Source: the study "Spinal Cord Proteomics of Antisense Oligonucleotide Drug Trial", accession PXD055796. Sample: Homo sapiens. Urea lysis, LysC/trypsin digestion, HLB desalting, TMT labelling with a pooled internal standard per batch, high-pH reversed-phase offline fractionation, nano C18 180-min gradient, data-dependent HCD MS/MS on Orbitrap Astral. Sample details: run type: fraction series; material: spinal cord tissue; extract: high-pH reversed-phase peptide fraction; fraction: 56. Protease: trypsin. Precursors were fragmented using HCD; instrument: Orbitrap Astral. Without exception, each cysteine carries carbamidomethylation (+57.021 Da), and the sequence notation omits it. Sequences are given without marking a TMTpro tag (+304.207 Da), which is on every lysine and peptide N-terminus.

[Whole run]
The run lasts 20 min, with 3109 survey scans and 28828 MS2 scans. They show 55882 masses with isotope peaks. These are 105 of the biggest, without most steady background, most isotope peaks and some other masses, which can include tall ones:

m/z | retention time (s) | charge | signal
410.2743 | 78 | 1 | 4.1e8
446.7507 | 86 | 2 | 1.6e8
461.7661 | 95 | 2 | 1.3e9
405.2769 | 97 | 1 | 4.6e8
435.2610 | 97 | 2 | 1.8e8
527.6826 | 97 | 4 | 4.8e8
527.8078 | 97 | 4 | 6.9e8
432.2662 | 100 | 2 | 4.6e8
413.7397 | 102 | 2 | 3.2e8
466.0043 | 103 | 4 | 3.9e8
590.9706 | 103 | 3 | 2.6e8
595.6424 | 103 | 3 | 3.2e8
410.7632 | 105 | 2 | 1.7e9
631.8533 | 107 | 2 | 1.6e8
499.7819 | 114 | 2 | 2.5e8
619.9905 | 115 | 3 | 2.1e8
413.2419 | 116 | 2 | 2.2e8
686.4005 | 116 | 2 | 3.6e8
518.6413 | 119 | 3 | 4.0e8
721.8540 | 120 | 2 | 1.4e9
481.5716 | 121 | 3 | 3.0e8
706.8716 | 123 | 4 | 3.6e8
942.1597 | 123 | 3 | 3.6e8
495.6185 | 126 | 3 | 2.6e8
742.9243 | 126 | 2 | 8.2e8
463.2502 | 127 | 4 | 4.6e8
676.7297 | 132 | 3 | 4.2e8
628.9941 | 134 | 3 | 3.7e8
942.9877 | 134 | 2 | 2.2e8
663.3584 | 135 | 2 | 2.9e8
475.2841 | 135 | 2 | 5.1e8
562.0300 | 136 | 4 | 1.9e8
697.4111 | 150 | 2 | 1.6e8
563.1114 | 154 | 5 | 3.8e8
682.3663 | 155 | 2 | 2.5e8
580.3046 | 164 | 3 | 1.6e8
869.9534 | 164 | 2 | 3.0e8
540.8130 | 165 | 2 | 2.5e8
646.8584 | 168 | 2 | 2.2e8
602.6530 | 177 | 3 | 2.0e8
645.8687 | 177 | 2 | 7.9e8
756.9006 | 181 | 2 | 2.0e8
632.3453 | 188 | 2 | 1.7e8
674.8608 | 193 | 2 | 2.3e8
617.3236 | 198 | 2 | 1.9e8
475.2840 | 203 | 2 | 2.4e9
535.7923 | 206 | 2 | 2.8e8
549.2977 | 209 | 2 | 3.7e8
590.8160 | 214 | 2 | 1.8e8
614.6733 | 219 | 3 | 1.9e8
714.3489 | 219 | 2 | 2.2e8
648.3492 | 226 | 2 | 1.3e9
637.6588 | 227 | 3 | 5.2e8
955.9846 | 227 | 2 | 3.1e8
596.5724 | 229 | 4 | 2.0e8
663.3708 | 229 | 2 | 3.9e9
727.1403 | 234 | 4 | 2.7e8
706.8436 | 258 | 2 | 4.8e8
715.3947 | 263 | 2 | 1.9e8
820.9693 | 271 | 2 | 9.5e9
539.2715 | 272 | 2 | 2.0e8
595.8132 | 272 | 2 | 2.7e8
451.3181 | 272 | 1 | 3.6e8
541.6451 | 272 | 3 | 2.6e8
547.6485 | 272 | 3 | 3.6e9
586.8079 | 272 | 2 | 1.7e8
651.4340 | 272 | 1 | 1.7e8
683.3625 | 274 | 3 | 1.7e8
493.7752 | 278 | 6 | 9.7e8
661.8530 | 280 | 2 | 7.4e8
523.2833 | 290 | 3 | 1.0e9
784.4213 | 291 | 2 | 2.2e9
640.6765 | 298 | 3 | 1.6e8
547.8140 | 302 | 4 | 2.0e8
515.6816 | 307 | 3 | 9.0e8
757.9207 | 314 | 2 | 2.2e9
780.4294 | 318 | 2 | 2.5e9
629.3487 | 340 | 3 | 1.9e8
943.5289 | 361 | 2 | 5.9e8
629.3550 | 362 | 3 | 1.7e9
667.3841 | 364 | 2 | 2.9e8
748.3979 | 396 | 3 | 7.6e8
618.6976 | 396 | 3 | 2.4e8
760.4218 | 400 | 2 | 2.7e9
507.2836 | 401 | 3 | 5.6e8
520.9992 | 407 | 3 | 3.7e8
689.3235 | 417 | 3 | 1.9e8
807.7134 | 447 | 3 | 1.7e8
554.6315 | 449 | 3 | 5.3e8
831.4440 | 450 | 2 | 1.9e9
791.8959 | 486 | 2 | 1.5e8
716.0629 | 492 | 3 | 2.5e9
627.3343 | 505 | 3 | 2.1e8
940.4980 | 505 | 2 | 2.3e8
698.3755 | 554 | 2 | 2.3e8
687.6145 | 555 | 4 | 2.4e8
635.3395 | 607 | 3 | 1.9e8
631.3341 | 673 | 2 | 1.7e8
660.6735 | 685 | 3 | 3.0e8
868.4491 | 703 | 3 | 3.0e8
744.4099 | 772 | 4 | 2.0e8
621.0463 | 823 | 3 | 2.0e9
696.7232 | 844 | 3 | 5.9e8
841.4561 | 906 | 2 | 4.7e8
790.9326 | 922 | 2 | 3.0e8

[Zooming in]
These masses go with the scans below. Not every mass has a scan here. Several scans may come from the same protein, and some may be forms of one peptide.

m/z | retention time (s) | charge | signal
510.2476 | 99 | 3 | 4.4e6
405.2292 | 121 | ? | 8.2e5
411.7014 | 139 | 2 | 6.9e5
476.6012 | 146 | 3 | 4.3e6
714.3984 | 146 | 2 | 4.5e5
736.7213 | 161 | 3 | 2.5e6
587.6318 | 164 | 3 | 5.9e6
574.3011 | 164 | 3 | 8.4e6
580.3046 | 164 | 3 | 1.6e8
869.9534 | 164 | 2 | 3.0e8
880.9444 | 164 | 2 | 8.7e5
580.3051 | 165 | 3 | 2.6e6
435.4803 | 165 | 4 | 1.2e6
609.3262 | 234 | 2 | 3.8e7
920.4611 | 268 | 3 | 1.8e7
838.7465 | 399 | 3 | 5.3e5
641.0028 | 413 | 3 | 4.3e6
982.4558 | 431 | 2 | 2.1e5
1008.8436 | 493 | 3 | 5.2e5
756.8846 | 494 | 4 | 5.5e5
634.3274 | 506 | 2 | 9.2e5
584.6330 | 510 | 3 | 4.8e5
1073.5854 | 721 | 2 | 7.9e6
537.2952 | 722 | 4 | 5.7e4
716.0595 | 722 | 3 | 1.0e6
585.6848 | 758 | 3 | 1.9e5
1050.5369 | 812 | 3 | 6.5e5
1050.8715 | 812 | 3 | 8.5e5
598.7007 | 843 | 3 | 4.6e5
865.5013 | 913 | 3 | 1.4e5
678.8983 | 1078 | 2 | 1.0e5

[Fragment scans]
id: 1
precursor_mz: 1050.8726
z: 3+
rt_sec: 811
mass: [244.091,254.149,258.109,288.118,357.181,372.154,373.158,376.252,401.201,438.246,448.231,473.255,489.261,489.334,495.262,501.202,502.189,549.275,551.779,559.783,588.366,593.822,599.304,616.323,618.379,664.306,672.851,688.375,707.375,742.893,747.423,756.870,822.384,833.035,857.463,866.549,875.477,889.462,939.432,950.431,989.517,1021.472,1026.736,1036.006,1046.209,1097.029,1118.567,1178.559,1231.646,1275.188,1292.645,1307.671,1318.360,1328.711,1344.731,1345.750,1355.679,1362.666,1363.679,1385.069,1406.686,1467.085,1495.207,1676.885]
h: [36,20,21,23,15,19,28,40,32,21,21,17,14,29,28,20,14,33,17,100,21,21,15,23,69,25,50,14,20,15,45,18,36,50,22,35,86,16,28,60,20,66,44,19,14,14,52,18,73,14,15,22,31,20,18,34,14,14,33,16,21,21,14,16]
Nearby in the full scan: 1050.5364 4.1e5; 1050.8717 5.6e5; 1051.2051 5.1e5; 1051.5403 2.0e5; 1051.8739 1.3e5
Proposed peptide: ALEEQNELLSAELGGLRAQSADTSWR isolated at M+2
How sure: very likely
What each peak is:
y3 448.231
y4 549.275
y5 664.306
y7 822.384
y8 950.431
y9 1021.472
b1 376.252
b2 489.334
b3 618.379
b4 747.423
b5 875.477
b6 989.517
b7 1118.567
b8 1231.646
b9 1344.731
b5-H2O 857.463
int SAE 288.118
int EQN 372.154
int LSAE 401.201

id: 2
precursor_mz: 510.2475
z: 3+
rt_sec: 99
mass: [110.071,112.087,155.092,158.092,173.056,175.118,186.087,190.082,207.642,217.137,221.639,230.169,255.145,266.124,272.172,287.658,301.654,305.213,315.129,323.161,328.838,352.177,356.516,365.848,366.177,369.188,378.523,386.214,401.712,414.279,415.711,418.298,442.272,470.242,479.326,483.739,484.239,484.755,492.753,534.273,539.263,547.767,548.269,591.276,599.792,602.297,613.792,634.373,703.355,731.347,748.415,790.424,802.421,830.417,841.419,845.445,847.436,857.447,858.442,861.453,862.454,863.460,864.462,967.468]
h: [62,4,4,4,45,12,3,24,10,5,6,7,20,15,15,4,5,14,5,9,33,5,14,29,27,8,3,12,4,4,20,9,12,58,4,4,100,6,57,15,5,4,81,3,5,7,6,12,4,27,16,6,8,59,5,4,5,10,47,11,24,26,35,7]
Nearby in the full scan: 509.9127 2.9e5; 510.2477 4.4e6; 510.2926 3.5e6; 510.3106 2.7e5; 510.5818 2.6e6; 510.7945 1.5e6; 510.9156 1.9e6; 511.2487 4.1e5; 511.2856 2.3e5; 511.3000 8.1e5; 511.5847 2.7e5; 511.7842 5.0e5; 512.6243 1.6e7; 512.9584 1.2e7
Proposed peptide: HCEVHQMIGN
How sure: near certain
What each peak is:
y2 190.082
b1 442.272
b1^2+ 221.639
b2 602.297
b2^2+ 301.654
b3 731.347
b3^2+ 366.177
b4 830.417
b4^2+ 415.711
b5 967.468
b5^2+ 484.239
b6^2+ 548.269
b7^2+ 613.792
y2-NH3 173.056
b6-H2O^2+ 539.263
a1 414.279
a3 703.355
a4 802.421
int HQ 266.124
immonium H 110.071
tag ion 305.213

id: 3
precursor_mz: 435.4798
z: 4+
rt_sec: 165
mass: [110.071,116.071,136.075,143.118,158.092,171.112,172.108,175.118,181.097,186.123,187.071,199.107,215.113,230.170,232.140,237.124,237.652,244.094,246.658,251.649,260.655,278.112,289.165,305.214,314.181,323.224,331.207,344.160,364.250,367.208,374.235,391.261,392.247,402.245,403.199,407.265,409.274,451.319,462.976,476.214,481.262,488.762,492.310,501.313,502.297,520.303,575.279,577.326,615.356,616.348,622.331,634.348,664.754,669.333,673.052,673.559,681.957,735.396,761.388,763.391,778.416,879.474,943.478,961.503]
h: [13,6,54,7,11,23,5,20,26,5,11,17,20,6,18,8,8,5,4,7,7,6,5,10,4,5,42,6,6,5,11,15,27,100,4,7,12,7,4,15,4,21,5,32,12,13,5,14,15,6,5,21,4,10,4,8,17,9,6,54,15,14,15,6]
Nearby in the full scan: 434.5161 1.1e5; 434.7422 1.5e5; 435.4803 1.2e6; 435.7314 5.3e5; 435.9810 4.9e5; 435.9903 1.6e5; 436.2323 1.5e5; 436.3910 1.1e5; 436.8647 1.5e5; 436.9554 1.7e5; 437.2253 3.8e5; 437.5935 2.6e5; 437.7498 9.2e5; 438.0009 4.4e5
Proposed peptide: SQGGEPTYNVAVGR
How sure: near certain
What each peak is:
y1 175.118
y2 232.140
y3 331.207
y4 402.245
y5 501.313
y6 615.356
y7 778.416
y8 879.474
y9^2+ 488.762
b1 392.247
b2 520.303
b3 577.326
b4 634.348
b5 763.391
b7 961.503
y1-NH3 158.092
y2-NH3 215.113
y3-NH3 314.181
y7-NH3 761.388
b2-H2O 502.297
b4-H2O 616.348
b7-H2O 943.478
a1 364.250
a2 492.310
a5 735.396
int VA-CO 143.118
int VA 171.112
int PT-H2O 181.097
int GE 187.071
int PT 199.107
int GGE 244.094
int YN 278.112
int PTYN 476.214
int PTYNV 575.279
immonium Y 136.075
tag ion 305.214

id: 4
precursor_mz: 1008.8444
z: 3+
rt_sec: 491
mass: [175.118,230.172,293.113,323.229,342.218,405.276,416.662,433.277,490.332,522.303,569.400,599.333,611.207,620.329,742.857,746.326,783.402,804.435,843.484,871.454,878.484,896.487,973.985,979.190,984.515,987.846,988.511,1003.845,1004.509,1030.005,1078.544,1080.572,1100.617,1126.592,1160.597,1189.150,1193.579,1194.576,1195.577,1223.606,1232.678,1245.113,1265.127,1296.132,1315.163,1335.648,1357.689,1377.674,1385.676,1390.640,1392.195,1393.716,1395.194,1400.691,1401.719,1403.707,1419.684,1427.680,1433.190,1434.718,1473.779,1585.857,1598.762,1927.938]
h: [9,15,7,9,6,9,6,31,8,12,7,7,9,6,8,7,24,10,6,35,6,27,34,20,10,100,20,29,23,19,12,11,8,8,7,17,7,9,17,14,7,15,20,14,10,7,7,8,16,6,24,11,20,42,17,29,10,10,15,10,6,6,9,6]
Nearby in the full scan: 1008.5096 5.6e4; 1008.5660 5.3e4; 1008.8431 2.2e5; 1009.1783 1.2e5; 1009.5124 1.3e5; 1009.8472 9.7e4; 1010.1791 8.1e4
Proposed peptide: QM[+15.9949]AYENLNDKDQELGEYLAR
How sure: very likely
What each peak is:
y1 175.118
y4 522.303
y9 1078.544
y10 1193.579
y14^2+ 984.515
b1 433.277
b11^2+ 973.985
y3-NH3 342.218
y7-NH3 804.435
b9-CH4SO 1335.648
a1 405.276
y10 isotope 1194.576

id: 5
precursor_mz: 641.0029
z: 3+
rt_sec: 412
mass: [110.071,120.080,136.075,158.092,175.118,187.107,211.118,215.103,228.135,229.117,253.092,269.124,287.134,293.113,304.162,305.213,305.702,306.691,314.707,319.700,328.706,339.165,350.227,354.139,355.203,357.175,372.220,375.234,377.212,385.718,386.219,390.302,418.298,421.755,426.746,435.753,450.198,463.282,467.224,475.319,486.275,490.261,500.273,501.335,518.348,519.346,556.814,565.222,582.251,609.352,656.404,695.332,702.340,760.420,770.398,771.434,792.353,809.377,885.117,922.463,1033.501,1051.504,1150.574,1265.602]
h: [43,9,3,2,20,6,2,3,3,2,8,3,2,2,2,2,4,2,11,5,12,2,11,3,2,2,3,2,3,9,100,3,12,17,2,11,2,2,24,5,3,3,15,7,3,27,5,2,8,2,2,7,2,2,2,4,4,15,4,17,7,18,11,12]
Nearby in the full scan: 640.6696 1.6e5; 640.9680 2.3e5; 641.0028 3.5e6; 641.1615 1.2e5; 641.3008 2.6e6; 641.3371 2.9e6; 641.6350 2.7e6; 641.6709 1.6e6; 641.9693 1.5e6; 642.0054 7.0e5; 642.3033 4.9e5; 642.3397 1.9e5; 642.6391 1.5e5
Proposed peptide: LTHDVELNLDYER
How sure: near certain
What each peak is:
y1 175.118
y2 304.162
y3 467.224
y4 582.251
y5 695.332
y6 809.377
y7 922.463
y8 1051.504
y9 1150.574
y10 1265.602
b1 418.298
b2 519.346
b3 656.404
b3^2+ 328.706
b4 771.434
b4^2+ 386.219
b5^2+ 435.753
b6^2+ 500.273
b7^2+ 556.814
y1-NH3 158.092
y2-NH3 287.134
y3-NH3 450.198
y4-NH3 565.222
y5-H2O^2+ 339.165
y6-NH3 792.353
y8-H2O 1033.501
b2-H2O 501.335
b3-H2O^2+ 319.700
b4-H2O^2+ 377.212
b5-H2O^2+ 426.746
a1 390.302
int DV-CO 187.107
int DV 215.103
int LN 228.135
int VE 229.117
int HD 253.092
int YE 293.113
int THD 354.139
int ELN 357.175
immonium H 110.071
immonium Y 136.075
tag ion 305.213

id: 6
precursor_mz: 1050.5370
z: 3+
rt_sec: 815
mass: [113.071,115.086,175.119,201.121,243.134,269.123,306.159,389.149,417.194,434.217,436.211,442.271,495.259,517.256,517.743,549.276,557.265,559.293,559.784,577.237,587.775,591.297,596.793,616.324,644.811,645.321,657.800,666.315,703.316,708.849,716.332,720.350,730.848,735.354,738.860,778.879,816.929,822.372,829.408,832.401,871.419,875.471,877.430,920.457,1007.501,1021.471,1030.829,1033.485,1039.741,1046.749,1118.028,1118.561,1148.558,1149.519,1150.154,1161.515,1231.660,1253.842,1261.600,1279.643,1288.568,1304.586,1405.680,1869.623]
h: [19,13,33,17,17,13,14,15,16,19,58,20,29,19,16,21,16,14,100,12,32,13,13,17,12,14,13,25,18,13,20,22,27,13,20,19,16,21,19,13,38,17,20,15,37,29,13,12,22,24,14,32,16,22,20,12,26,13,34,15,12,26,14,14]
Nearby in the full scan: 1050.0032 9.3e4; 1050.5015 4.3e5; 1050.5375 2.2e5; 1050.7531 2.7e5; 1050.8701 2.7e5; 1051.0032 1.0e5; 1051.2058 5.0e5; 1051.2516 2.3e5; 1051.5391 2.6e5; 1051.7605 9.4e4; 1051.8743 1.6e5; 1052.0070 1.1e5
Proposed peptide: ALEEQNELLSAELGGLR[+0.9840]AQSADTSWR
How sure: toss-up
What each peak is:
y1 175.119
y4 549.276
y7 822.372
y9 1021.471
y13 1405.680
b5 875.471
b7 1118.561
b8 1231.660
y10-NH3 1161.515
y12-NH3^2+ 666.315

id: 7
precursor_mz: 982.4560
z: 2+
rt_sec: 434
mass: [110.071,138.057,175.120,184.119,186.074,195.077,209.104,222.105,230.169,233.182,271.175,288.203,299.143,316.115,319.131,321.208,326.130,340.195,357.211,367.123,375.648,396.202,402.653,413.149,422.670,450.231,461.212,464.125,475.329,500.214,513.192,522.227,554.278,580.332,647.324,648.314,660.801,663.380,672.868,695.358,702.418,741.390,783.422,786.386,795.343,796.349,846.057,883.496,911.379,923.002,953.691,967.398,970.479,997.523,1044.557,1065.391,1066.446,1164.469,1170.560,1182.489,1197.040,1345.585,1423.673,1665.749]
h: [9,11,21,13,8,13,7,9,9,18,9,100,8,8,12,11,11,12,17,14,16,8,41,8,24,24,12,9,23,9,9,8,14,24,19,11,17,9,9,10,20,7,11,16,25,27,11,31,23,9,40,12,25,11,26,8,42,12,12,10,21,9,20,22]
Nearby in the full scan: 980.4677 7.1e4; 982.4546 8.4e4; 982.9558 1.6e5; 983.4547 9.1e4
Proposed peptide: DSLYVDGDCTMDIR
How sure: very likely
What each peak is:
y1 175.120
y2 288.203
y6 795.343
y8 967.398
b4 783.422
b6 997.523
y2-NH3 271.175
y9-NH3 1065.391
y10-NH3 1164.469

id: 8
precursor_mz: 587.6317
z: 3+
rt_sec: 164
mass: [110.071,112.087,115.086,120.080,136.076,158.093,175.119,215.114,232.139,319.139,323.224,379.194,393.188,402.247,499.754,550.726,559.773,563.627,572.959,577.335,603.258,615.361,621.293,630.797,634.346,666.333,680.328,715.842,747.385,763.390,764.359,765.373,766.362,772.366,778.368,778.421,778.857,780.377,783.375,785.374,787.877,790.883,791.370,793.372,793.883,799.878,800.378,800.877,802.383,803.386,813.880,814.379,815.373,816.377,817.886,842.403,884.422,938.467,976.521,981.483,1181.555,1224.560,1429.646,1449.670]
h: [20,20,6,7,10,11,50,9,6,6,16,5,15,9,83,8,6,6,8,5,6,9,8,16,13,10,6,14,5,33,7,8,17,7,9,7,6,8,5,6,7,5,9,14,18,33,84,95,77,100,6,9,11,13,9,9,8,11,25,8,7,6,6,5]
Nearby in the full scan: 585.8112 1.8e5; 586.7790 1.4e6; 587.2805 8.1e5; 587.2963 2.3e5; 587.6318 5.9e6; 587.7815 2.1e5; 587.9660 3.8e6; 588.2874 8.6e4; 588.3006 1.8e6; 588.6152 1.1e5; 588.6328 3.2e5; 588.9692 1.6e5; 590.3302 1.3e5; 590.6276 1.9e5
Against scan 3, this peptide measures about 21.98 Da heavier. Shared peaks include that scan's b3, b4, y1, y2, y4, y6 and y7. Shifted by that mass: scan 3's b5 to 785.374.
Proposed peptide: SQGGEPTYNVAVGR with a sodium ion in place of a proton (+21.982 Da); the site is not settled
How sure: very likely
What each peak is:
y1 175.119
y2 232.139
y4 402.247
y6 615.361
y7 778.421
y9 976.521
y12^2+ 621.293
b3 577.335
b4 634.346
b5 785.374
y1-NH3 158.093
y2-NH3 215.114
y12-NH3 1224.560
immonium R-NH3 112.087
immonium Y 136.076

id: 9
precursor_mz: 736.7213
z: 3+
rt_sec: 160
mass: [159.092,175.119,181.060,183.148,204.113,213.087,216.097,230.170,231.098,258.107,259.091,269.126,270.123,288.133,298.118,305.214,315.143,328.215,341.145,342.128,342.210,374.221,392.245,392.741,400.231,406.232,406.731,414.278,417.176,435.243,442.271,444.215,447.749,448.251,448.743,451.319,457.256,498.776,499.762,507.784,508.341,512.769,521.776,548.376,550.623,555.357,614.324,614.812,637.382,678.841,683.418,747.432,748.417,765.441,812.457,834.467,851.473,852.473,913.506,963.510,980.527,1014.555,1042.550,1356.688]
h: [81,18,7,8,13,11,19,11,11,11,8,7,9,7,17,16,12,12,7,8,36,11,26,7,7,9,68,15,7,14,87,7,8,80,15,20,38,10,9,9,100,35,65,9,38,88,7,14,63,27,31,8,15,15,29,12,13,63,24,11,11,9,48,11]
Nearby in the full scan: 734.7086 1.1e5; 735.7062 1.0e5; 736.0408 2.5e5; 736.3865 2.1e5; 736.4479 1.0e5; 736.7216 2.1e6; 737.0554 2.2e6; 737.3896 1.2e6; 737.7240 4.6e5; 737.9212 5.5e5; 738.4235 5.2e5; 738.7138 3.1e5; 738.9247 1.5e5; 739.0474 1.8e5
Proposed peptide: HIQETEWQSQEGK
How sure: near certain
What each peak is:
y1 451.319
y2 508.341
y3 637.382
y4 765.441
y5 852.473
y6 980.527
b1 442.271
b2 555.357
b3 683.418
b3^2+ 342.210
b4 812.457
b4^2+ 406.731
b5 913.506
b5^2+ 457.256
b6 1042.550
b6^2+ 521.776
b7^2+ 614.812
b8 1356.688
b8^2+ 678.841
y4-H2O 747.432
y4-NH3 748.417
y4-H2O^2+ 374.221
y5-H2O 834.467
y6-NH3 963.510
b5-H2O^2+ 448.251
b5-NH3^2+ 448.743
b6-H2O^2+ 512.769
a1 414.278
a6 1014.555
int ET-H2O 213.087
int QS 216.097
int ET 231.098
int QE 258.107
int WQ 315.143
int TEW 417.176
immonium W 159.092
tag ion 305.214

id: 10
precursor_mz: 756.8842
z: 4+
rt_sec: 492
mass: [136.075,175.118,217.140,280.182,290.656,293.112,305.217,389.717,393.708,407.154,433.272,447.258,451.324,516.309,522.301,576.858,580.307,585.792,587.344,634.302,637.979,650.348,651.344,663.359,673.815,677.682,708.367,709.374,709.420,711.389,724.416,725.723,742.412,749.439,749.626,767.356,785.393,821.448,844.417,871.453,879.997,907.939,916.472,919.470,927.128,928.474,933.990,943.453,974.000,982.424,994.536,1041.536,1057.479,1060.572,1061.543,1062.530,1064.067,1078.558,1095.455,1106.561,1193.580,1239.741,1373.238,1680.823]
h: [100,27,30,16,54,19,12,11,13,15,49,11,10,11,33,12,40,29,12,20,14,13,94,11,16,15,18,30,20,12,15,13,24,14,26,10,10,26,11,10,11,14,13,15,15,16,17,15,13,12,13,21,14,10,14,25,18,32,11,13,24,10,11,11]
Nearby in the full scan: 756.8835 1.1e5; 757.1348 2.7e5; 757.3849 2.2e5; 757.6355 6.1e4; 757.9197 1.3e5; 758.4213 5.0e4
Same neutral mass as scan 4, in a different charge state and at about the same time. Recurring here: scan 4's b1, b11^2+, y1, y4, y9 and y10.
Proposed peptide: QM[+15.9949]AYENLNDKDQELGEYLAR
How sure: near certain
What each peak is:
y1 175.118
y4 522.301
y6 708.367
y7 821.448
y9 1078.558
y10 1193.580
y15^2+ 1041.536
b1 433.272
b2 580.307
b3 651.344
b5 943.453
b6 1057.479
b10^2+ 916.472
b11^2+ 974.000
y9-NH3 1061.543
y13-NH3^2+ 919.470
b2-CH4SO 516.309
b3-CH4SO 587.344
int YE 293.112
int YEN 407.154
int DKD 663.359
immonium Y 136.075

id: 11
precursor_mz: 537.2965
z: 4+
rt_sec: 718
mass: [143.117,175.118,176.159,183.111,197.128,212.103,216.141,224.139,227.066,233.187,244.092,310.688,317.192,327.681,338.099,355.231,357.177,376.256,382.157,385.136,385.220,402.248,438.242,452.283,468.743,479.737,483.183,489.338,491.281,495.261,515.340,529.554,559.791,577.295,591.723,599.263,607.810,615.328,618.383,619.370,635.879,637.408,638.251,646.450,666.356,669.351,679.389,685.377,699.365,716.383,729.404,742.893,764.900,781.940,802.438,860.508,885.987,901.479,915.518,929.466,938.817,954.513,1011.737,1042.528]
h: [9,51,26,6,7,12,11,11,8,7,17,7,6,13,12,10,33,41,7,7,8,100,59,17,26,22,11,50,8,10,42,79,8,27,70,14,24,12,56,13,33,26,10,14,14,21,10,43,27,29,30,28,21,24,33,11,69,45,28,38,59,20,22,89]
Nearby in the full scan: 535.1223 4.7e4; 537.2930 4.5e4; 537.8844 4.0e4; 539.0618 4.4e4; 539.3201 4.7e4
Proposed peptide: ALEEQNELLSAELGGLR
How sure: very likely
What each peak is:
y1 175.118
y4 402.248
y8 802.438
y9 915.518
y14^2+ 764.900
b1 376.256
b2 489.338
b3 618.383
y4-NH3 385.220
b4-H2O 729.404
int NEL 357.177

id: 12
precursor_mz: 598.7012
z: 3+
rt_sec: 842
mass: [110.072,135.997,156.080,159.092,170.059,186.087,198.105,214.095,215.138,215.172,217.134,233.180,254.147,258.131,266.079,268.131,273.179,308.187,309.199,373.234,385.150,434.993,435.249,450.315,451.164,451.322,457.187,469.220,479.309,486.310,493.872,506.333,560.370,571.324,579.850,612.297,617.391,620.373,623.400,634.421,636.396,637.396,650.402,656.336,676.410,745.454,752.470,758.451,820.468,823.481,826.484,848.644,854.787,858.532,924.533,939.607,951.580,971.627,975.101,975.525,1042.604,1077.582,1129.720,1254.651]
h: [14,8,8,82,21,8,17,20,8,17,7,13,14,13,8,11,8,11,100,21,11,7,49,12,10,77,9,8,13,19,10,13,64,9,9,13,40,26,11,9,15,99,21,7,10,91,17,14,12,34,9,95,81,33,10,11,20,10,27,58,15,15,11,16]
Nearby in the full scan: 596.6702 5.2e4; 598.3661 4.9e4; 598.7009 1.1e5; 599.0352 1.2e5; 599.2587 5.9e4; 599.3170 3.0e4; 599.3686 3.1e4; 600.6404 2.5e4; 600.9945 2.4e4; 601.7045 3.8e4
Proposed peptide: LAAGQLLWWK
How sure: near certain
What each peak is:
y1 451.322
y2 637.396
y3 823.481
b3 560.370
b4 617.391
b5 745.454
b6 858.532
b7 971.627
y2-NH3 620.373
immonium W 159.092

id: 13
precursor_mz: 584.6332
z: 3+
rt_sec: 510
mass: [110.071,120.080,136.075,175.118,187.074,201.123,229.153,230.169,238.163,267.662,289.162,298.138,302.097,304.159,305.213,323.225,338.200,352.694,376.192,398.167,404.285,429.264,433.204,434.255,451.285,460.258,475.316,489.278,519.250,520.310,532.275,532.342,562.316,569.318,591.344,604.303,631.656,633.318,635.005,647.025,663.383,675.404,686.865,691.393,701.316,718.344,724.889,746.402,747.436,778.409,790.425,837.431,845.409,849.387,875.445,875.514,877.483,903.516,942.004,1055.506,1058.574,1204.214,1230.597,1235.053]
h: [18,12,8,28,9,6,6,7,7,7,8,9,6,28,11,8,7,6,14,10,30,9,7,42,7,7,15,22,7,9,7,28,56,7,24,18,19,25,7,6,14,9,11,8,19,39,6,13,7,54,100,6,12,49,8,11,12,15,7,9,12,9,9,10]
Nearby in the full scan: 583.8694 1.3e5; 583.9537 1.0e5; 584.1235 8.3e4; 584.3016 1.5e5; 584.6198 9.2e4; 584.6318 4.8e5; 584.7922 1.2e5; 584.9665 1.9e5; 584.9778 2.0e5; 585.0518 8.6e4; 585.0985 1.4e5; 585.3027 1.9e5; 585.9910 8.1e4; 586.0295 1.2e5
Proposed peptide: EQLDIMNDLSNR
How sure: near certain
What each peak is:
y1 175.118
y2 289.162
y3 376.192
y4 489.278
y5 604.303
y6 718.344
y7 849.387
b1 434.255
b2 562.316
b3 675.404
b4 790.425
b5 903.516
y6-NH3 701.316
a5 875.514
int LS 201.123
tag ion 305.213
Probable second peptide in the scan: VAGMDVELTVEER [z=3] - y2 304.159, y3 433.204, b2 475.316, y4 532.275, b3 532.342, y5 633.318, b4 663.383, y6 746.402, b5 778.409, y7 875.445

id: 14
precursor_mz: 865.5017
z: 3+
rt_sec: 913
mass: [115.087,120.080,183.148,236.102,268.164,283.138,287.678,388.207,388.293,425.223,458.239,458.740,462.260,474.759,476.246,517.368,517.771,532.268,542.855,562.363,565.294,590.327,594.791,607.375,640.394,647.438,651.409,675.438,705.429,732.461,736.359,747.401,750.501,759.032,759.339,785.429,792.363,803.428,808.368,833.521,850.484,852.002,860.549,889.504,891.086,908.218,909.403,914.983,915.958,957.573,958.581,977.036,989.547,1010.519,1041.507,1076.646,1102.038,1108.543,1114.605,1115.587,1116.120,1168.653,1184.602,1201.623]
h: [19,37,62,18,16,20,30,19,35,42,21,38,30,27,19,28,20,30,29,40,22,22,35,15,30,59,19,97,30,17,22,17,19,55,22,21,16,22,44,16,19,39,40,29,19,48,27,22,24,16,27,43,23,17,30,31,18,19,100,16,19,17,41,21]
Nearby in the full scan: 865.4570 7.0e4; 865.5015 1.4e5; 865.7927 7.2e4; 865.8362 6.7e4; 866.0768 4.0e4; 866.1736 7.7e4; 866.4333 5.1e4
Proposed peptide: GTVLPQGPLLLSPSSLFSALHR
How sure: toss-up
What each peak is:
y10 1114.605
y11 1201.623
b4 675.438
b7 957.573
y11-NH3 1184.602
a4 647.438
immonium F 120.080

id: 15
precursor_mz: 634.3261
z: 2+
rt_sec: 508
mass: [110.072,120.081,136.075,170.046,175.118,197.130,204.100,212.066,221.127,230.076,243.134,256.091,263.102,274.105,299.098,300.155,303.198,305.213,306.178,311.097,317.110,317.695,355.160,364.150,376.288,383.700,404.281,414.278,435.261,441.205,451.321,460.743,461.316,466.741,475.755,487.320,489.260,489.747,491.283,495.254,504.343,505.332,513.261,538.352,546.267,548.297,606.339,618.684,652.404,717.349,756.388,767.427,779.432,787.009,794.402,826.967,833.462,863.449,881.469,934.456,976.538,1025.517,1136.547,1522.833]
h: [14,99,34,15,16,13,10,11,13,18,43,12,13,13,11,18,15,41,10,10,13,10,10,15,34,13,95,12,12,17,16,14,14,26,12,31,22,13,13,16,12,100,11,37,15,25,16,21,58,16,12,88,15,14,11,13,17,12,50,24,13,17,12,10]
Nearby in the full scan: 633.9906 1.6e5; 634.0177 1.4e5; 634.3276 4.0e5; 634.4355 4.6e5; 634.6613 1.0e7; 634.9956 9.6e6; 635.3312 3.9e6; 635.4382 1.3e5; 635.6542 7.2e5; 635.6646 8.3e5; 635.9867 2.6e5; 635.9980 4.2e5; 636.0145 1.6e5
Proposed peptide: VTFDNSGE[-18.0106]L
How sure: toss-up
Next best: VTFDNS[-18.0106]GEL (long shot)
Localization is not certain.
What each peak is (top candidate):
y2 243.134
y3 300.155
b1 404.281
b2 505.332
b3 652.404
b4 767.427
b5 881.469
b7 1025.517
b8 1136.547
b2-H2O 487.320
b5-H2O 863.449
a1 376.288
int DN 230.076
int SGE[-18.0106] 256.091
int FD 263.102
int DNS-H2O 299.098
int DNS 317.110
int TFD 364.150
immonium F 120.081
tag ion 305.213

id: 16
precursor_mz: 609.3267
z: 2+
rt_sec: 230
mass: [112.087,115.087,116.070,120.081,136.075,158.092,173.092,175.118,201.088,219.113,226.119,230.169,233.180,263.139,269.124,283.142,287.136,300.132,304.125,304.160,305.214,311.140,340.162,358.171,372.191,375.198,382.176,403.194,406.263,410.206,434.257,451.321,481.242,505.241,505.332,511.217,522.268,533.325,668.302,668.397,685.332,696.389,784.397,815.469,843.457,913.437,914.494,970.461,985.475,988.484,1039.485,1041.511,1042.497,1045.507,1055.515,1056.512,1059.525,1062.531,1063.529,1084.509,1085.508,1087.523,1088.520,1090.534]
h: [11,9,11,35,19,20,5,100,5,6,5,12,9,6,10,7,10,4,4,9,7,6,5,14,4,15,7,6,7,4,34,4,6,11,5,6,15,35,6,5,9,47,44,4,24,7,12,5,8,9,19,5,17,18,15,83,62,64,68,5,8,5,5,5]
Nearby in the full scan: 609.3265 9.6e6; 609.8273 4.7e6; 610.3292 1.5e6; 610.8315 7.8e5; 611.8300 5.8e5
Proposed peptide: EVYFAER
How sure: near certain
What each peak is:
y1 175.118
y2 304.160
y3 375.198
y4 522.268
y5 685.332
y6 784.397
b1 434.257
b2 533.325
b3 696.389
b4 843.457
b5 914.494
y1-NH3 158.092
y2-NH3 287.136
y3-NH3 358.171
y4-NH3 505.241
y5-NH3 668.302
a1 406.263
a2 505.332
a3 668.397
int AE-CO 173.092
int AE 201.088
int FA 219.113
int VY 263.139
int YF-CO 283.142
int YF 311.140
int YFA 382.176
int VYF 410.206
int VYFA 481.242
int YFAE 511.217
immonium R-NH3 112.087
immonium F 120.081
immonium Y 136.075
tag ion 305.214

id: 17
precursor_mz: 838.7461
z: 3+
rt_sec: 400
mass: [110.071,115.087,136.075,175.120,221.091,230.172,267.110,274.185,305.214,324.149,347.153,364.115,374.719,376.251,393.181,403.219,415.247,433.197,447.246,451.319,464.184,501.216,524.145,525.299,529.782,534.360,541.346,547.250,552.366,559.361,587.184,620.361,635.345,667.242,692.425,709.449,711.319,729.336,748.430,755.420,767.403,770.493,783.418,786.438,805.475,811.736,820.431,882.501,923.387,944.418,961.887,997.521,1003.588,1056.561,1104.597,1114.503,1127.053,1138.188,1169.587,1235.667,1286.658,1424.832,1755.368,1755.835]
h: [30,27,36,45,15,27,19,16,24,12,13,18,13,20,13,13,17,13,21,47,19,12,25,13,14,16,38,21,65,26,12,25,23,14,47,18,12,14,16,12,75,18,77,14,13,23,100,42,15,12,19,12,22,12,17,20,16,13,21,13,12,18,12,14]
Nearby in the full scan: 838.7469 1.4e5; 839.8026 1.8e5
Proposed peptide: DSLYVDGDCTM[+15.9949]DIRTK isolated at M+1
How sure: toss-up
What each peak is:
y1 451.319
y2 552.366
b3 620.361
b4 783.418
b5 882.501
b6 997.521
b8 1169.587
y2-H2O 534.360
immonium Y 136.075
tag ion 305.214

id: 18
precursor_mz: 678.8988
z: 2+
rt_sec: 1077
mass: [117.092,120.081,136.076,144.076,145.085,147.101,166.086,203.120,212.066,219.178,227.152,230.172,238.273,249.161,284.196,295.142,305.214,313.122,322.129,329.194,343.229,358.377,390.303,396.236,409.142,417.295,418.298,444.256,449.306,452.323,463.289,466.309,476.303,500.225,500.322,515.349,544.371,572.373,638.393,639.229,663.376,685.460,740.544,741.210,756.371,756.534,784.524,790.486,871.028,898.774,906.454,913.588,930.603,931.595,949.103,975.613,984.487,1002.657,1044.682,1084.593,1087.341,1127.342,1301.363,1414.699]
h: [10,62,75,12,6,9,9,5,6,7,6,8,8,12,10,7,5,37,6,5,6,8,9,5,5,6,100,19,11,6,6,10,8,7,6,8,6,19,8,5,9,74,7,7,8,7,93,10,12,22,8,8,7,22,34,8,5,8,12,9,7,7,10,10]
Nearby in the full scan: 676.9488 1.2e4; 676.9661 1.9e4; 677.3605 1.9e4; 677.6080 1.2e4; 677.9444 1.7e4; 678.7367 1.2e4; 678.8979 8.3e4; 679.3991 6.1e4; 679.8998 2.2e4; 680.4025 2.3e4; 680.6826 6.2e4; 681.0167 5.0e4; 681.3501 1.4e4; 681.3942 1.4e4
Proposed peptide: LPGLVFLYM
How sure: near certain
What each peak is:
y2 313.122
b1 418.298
b2 515.349
b3 572.373
b4 685.460
b5 784.524
b6 931.595
b7 1044.682
b6-H2O 913.588
a1 390.303
a3 544.371
a5 756.534
immonium F 120.081
immonium Y 136.076
tag ion 305.214

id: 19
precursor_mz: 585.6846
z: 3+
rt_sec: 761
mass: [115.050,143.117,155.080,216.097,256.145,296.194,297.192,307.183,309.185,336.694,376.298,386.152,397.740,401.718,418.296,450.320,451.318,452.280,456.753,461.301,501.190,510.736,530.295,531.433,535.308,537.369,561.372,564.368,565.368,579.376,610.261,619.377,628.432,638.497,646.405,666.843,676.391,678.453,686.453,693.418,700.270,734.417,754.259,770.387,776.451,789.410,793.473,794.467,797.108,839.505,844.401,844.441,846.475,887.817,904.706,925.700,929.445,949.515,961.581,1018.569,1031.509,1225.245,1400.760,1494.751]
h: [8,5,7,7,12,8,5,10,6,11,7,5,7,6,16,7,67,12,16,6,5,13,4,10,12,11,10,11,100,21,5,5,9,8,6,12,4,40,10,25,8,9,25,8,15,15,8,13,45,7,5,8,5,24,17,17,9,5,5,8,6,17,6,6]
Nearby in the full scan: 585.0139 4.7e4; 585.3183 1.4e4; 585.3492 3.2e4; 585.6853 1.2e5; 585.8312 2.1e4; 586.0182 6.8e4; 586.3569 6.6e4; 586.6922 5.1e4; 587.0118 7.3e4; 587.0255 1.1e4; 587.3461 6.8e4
Proposed peptide: LFIPWTNQK
How sure: near certain
What each peak is:
y1 451.318
y2 579.376
y3 693.418
y4 794.467
y4^2+ 397.740
b1 418.296
b2 565.368
b3 678.453
b5 961.581
y3-NH3 676.391
y4-H2O 776.451
y6-H2O^2+ 530.295
a2 537.369

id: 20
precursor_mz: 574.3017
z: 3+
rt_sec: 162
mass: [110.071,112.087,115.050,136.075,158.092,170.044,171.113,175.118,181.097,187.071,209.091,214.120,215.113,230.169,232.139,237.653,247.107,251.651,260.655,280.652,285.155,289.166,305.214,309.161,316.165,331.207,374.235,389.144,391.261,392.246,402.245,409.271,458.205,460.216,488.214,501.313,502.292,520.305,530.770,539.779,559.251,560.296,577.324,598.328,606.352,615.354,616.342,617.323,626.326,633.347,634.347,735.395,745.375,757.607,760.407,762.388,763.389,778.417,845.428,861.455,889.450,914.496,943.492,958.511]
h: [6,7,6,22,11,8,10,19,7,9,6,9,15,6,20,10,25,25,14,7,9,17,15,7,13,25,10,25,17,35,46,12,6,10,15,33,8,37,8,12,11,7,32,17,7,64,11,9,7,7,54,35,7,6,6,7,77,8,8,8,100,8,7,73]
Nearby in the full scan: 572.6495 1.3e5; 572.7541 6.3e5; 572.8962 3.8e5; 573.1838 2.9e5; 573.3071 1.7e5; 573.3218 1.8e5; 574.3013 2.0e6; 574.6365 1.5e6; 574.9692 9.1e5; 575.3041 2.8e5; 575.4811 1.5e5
Compared with scan 3, the neutral mass is about 18.01 Da lighter. Shared peaks include scan 3's b5, y1, y2, y3, y4, y5, y6 and y7. Shifted by that mass: that scan's y8 to 861.455.
Proposed peptide: SQGGEPT[-18.0106]YNVAVGR
How sure: very likely
What each peak is:
y1 175.118
y2 232.139
y3 331.207
y4 402.245
y5 501.313
y6 615.354
y7 778.417
y8 861.455
y9 958.511
b1 392.246
b2 520.305
b3 577.324
b4 634.347
b5 763.389
y1-NH3 158.092
y2-NH3 215.113
y6-NH3 598.328
b2-H2O 502.292
b3-NH3 560.296
b4-H2O 616.342
b4-NH3 617.323
b5-H2O 745.375
a4 606.352
a5 735.395
int GG 115.050
int VA 171.113
int PT[-18.0106] 181.097
int GE 187.071
int T[-18.0106]Y 247.107
int NVA 285.155
int PT[-18.0106]YN 458.205
int T[-18.0106]YNV 460.216
immonium R-NH3 112.087
immonium Y 136.075
tag ion 305.214

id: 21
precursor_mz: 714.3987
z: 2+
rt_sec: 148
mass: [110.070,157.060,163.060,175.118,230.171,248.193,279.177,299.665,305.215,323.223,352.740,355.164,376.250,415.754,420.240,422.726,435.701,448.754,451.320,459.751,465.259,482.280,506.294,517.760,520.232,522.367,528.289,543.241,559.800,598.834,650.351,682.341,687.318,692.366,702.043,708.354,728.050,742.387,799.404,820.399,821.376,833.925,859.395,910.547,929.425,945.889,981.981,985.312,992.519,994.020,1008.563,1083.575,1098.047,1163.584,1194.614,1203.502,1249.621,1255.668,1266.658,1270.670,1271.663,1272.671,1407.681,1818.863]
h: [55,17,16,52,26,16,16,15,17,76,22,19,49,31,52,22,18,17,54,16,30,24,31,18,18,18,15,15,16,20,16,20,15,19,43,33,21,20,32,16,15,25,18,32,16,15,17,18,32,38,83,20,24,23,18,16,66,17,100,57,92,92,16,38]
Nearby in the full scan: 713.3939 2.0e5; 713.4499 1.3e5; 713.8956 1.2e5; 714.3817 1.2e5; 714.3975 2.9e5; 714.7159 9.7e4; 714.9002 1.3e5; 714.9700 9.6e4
Proposed peptide: DLVQGEHLGR
How sure: near certain
What each peak is:
y1 175.118
y4 482.280
y9 1008.563
b1 420.240
b7 1083.575
b8^2+ 598.834
y4-NH3 465.259
immonium H 110.070
tag ion 305.215

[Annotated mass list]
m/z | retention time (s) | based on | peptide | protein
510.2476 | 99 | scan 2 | HCEVHQMIGN | ENPP6
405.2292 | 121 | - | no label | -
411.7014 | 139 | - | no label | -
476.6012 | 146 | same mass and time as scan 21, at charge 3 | DLVQGEHLGR | JAK1
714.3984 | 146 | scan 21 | DLVQGEHLGR | JAK1
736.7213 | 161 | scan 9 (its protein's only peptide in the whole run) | HIQETEWQSQEGK | SPARCL1 (rests on one peptide)
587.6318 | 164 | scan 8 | SQGGEPTYNVAVGR plus a sodium ion in place of a proton (+21.982 Da), site not determined | PFN2
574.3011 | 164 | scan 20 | SQGGEPT[-18.0106]YNVAVGR | PFN2
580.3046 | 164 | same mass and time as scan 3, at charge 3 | SQGGEPTYNVAVGR | PFN2
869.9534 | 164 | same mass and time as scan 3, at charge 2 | SQGGEPTYNVAVGR | PFN2
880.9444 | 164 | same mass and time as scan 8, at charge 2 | SQGGEPTYNVAVGR with a sodium ion in place of a proton (+21.982 Da) (unlocalised) | PFN2
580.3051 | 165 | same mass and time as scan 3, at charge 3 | SQGGEPTYNVAVGR | PFN2
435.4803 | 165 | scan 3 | SQGGEPTYNVAVGR | PFN2
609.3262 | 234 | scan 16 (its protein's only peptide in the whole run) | EVYFAER | CRIP1 (rests on one peptide)
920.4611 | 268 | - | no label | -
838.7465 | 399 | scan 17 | DSLYVDGDCTM[+15.9949]DIRTK isolated at M+1 (uncertain) | PFN2, if the peptide is right
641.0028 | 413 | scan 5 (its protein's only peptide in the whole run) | LTHDVELNLDYER | TFRC (rests on one peptide)
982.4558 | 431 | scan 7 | DSLYVDGDCTMDIR | PFN2
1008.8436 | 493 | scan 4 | QM[+15.9949]AYENLNDKDQELGEYLAR | SCG2
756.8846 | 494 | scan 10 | QM[+15.9949]AYENLNDKDQELGEYLAR | SCG2
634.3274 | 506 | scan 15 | VTFDNSGE[-18.0106]L (site uncertain) | ENDOD1
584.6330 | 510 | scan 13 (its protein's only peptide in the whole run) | EQLDIMNDLSNR | TRIM14 (rests on one peptide)
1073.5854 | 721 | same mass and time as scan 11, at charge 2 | ALEEQNELLSAELGGLR | NES
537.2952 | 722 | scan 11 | ALEEQNELLSAELGGLR | NES
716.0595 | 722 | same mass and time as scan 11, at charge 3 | ALEEQNELLSAELGGLR | NES
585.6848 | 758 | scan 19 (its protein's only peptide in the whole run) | LFIPWTNQK | INTS11 (rests on one peptide)
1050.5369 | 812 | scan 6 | ALEEQNELLSAELGGLR[+0.9840]AQSADTSWR (only a guess) | NES, if the peptide is right
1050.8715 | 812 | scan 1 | ALEEQNELLSAELGGLRAQSADTSWR isolated at M+2 | NES
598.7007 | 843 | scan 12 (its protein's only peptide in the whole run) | LAAGQLLWWK | WDFY4 (rests on one peptide)
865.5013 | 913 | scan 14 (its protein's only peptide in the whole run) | GTVLPQGPLLLSPSSLFSALHR (uncertain) | LPIN1, if the peptide is right (rests on one peptide)
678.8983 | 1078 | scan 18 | LPGLVFLYM | PRELP

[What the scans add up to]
- Scans 1 and 11: 2 peptides of Nestin (NES, P48681). These scans cover residues 28-53 of its 1621 residues. Scan 6 may belong here too.
- Scans 3, 7, 8 and 20: 2 peptides of Profilin-2 (PFN2, P35080). These scans cover residues 76-89 and 92-105 of its 140 residues. Scan 17 may belong here too.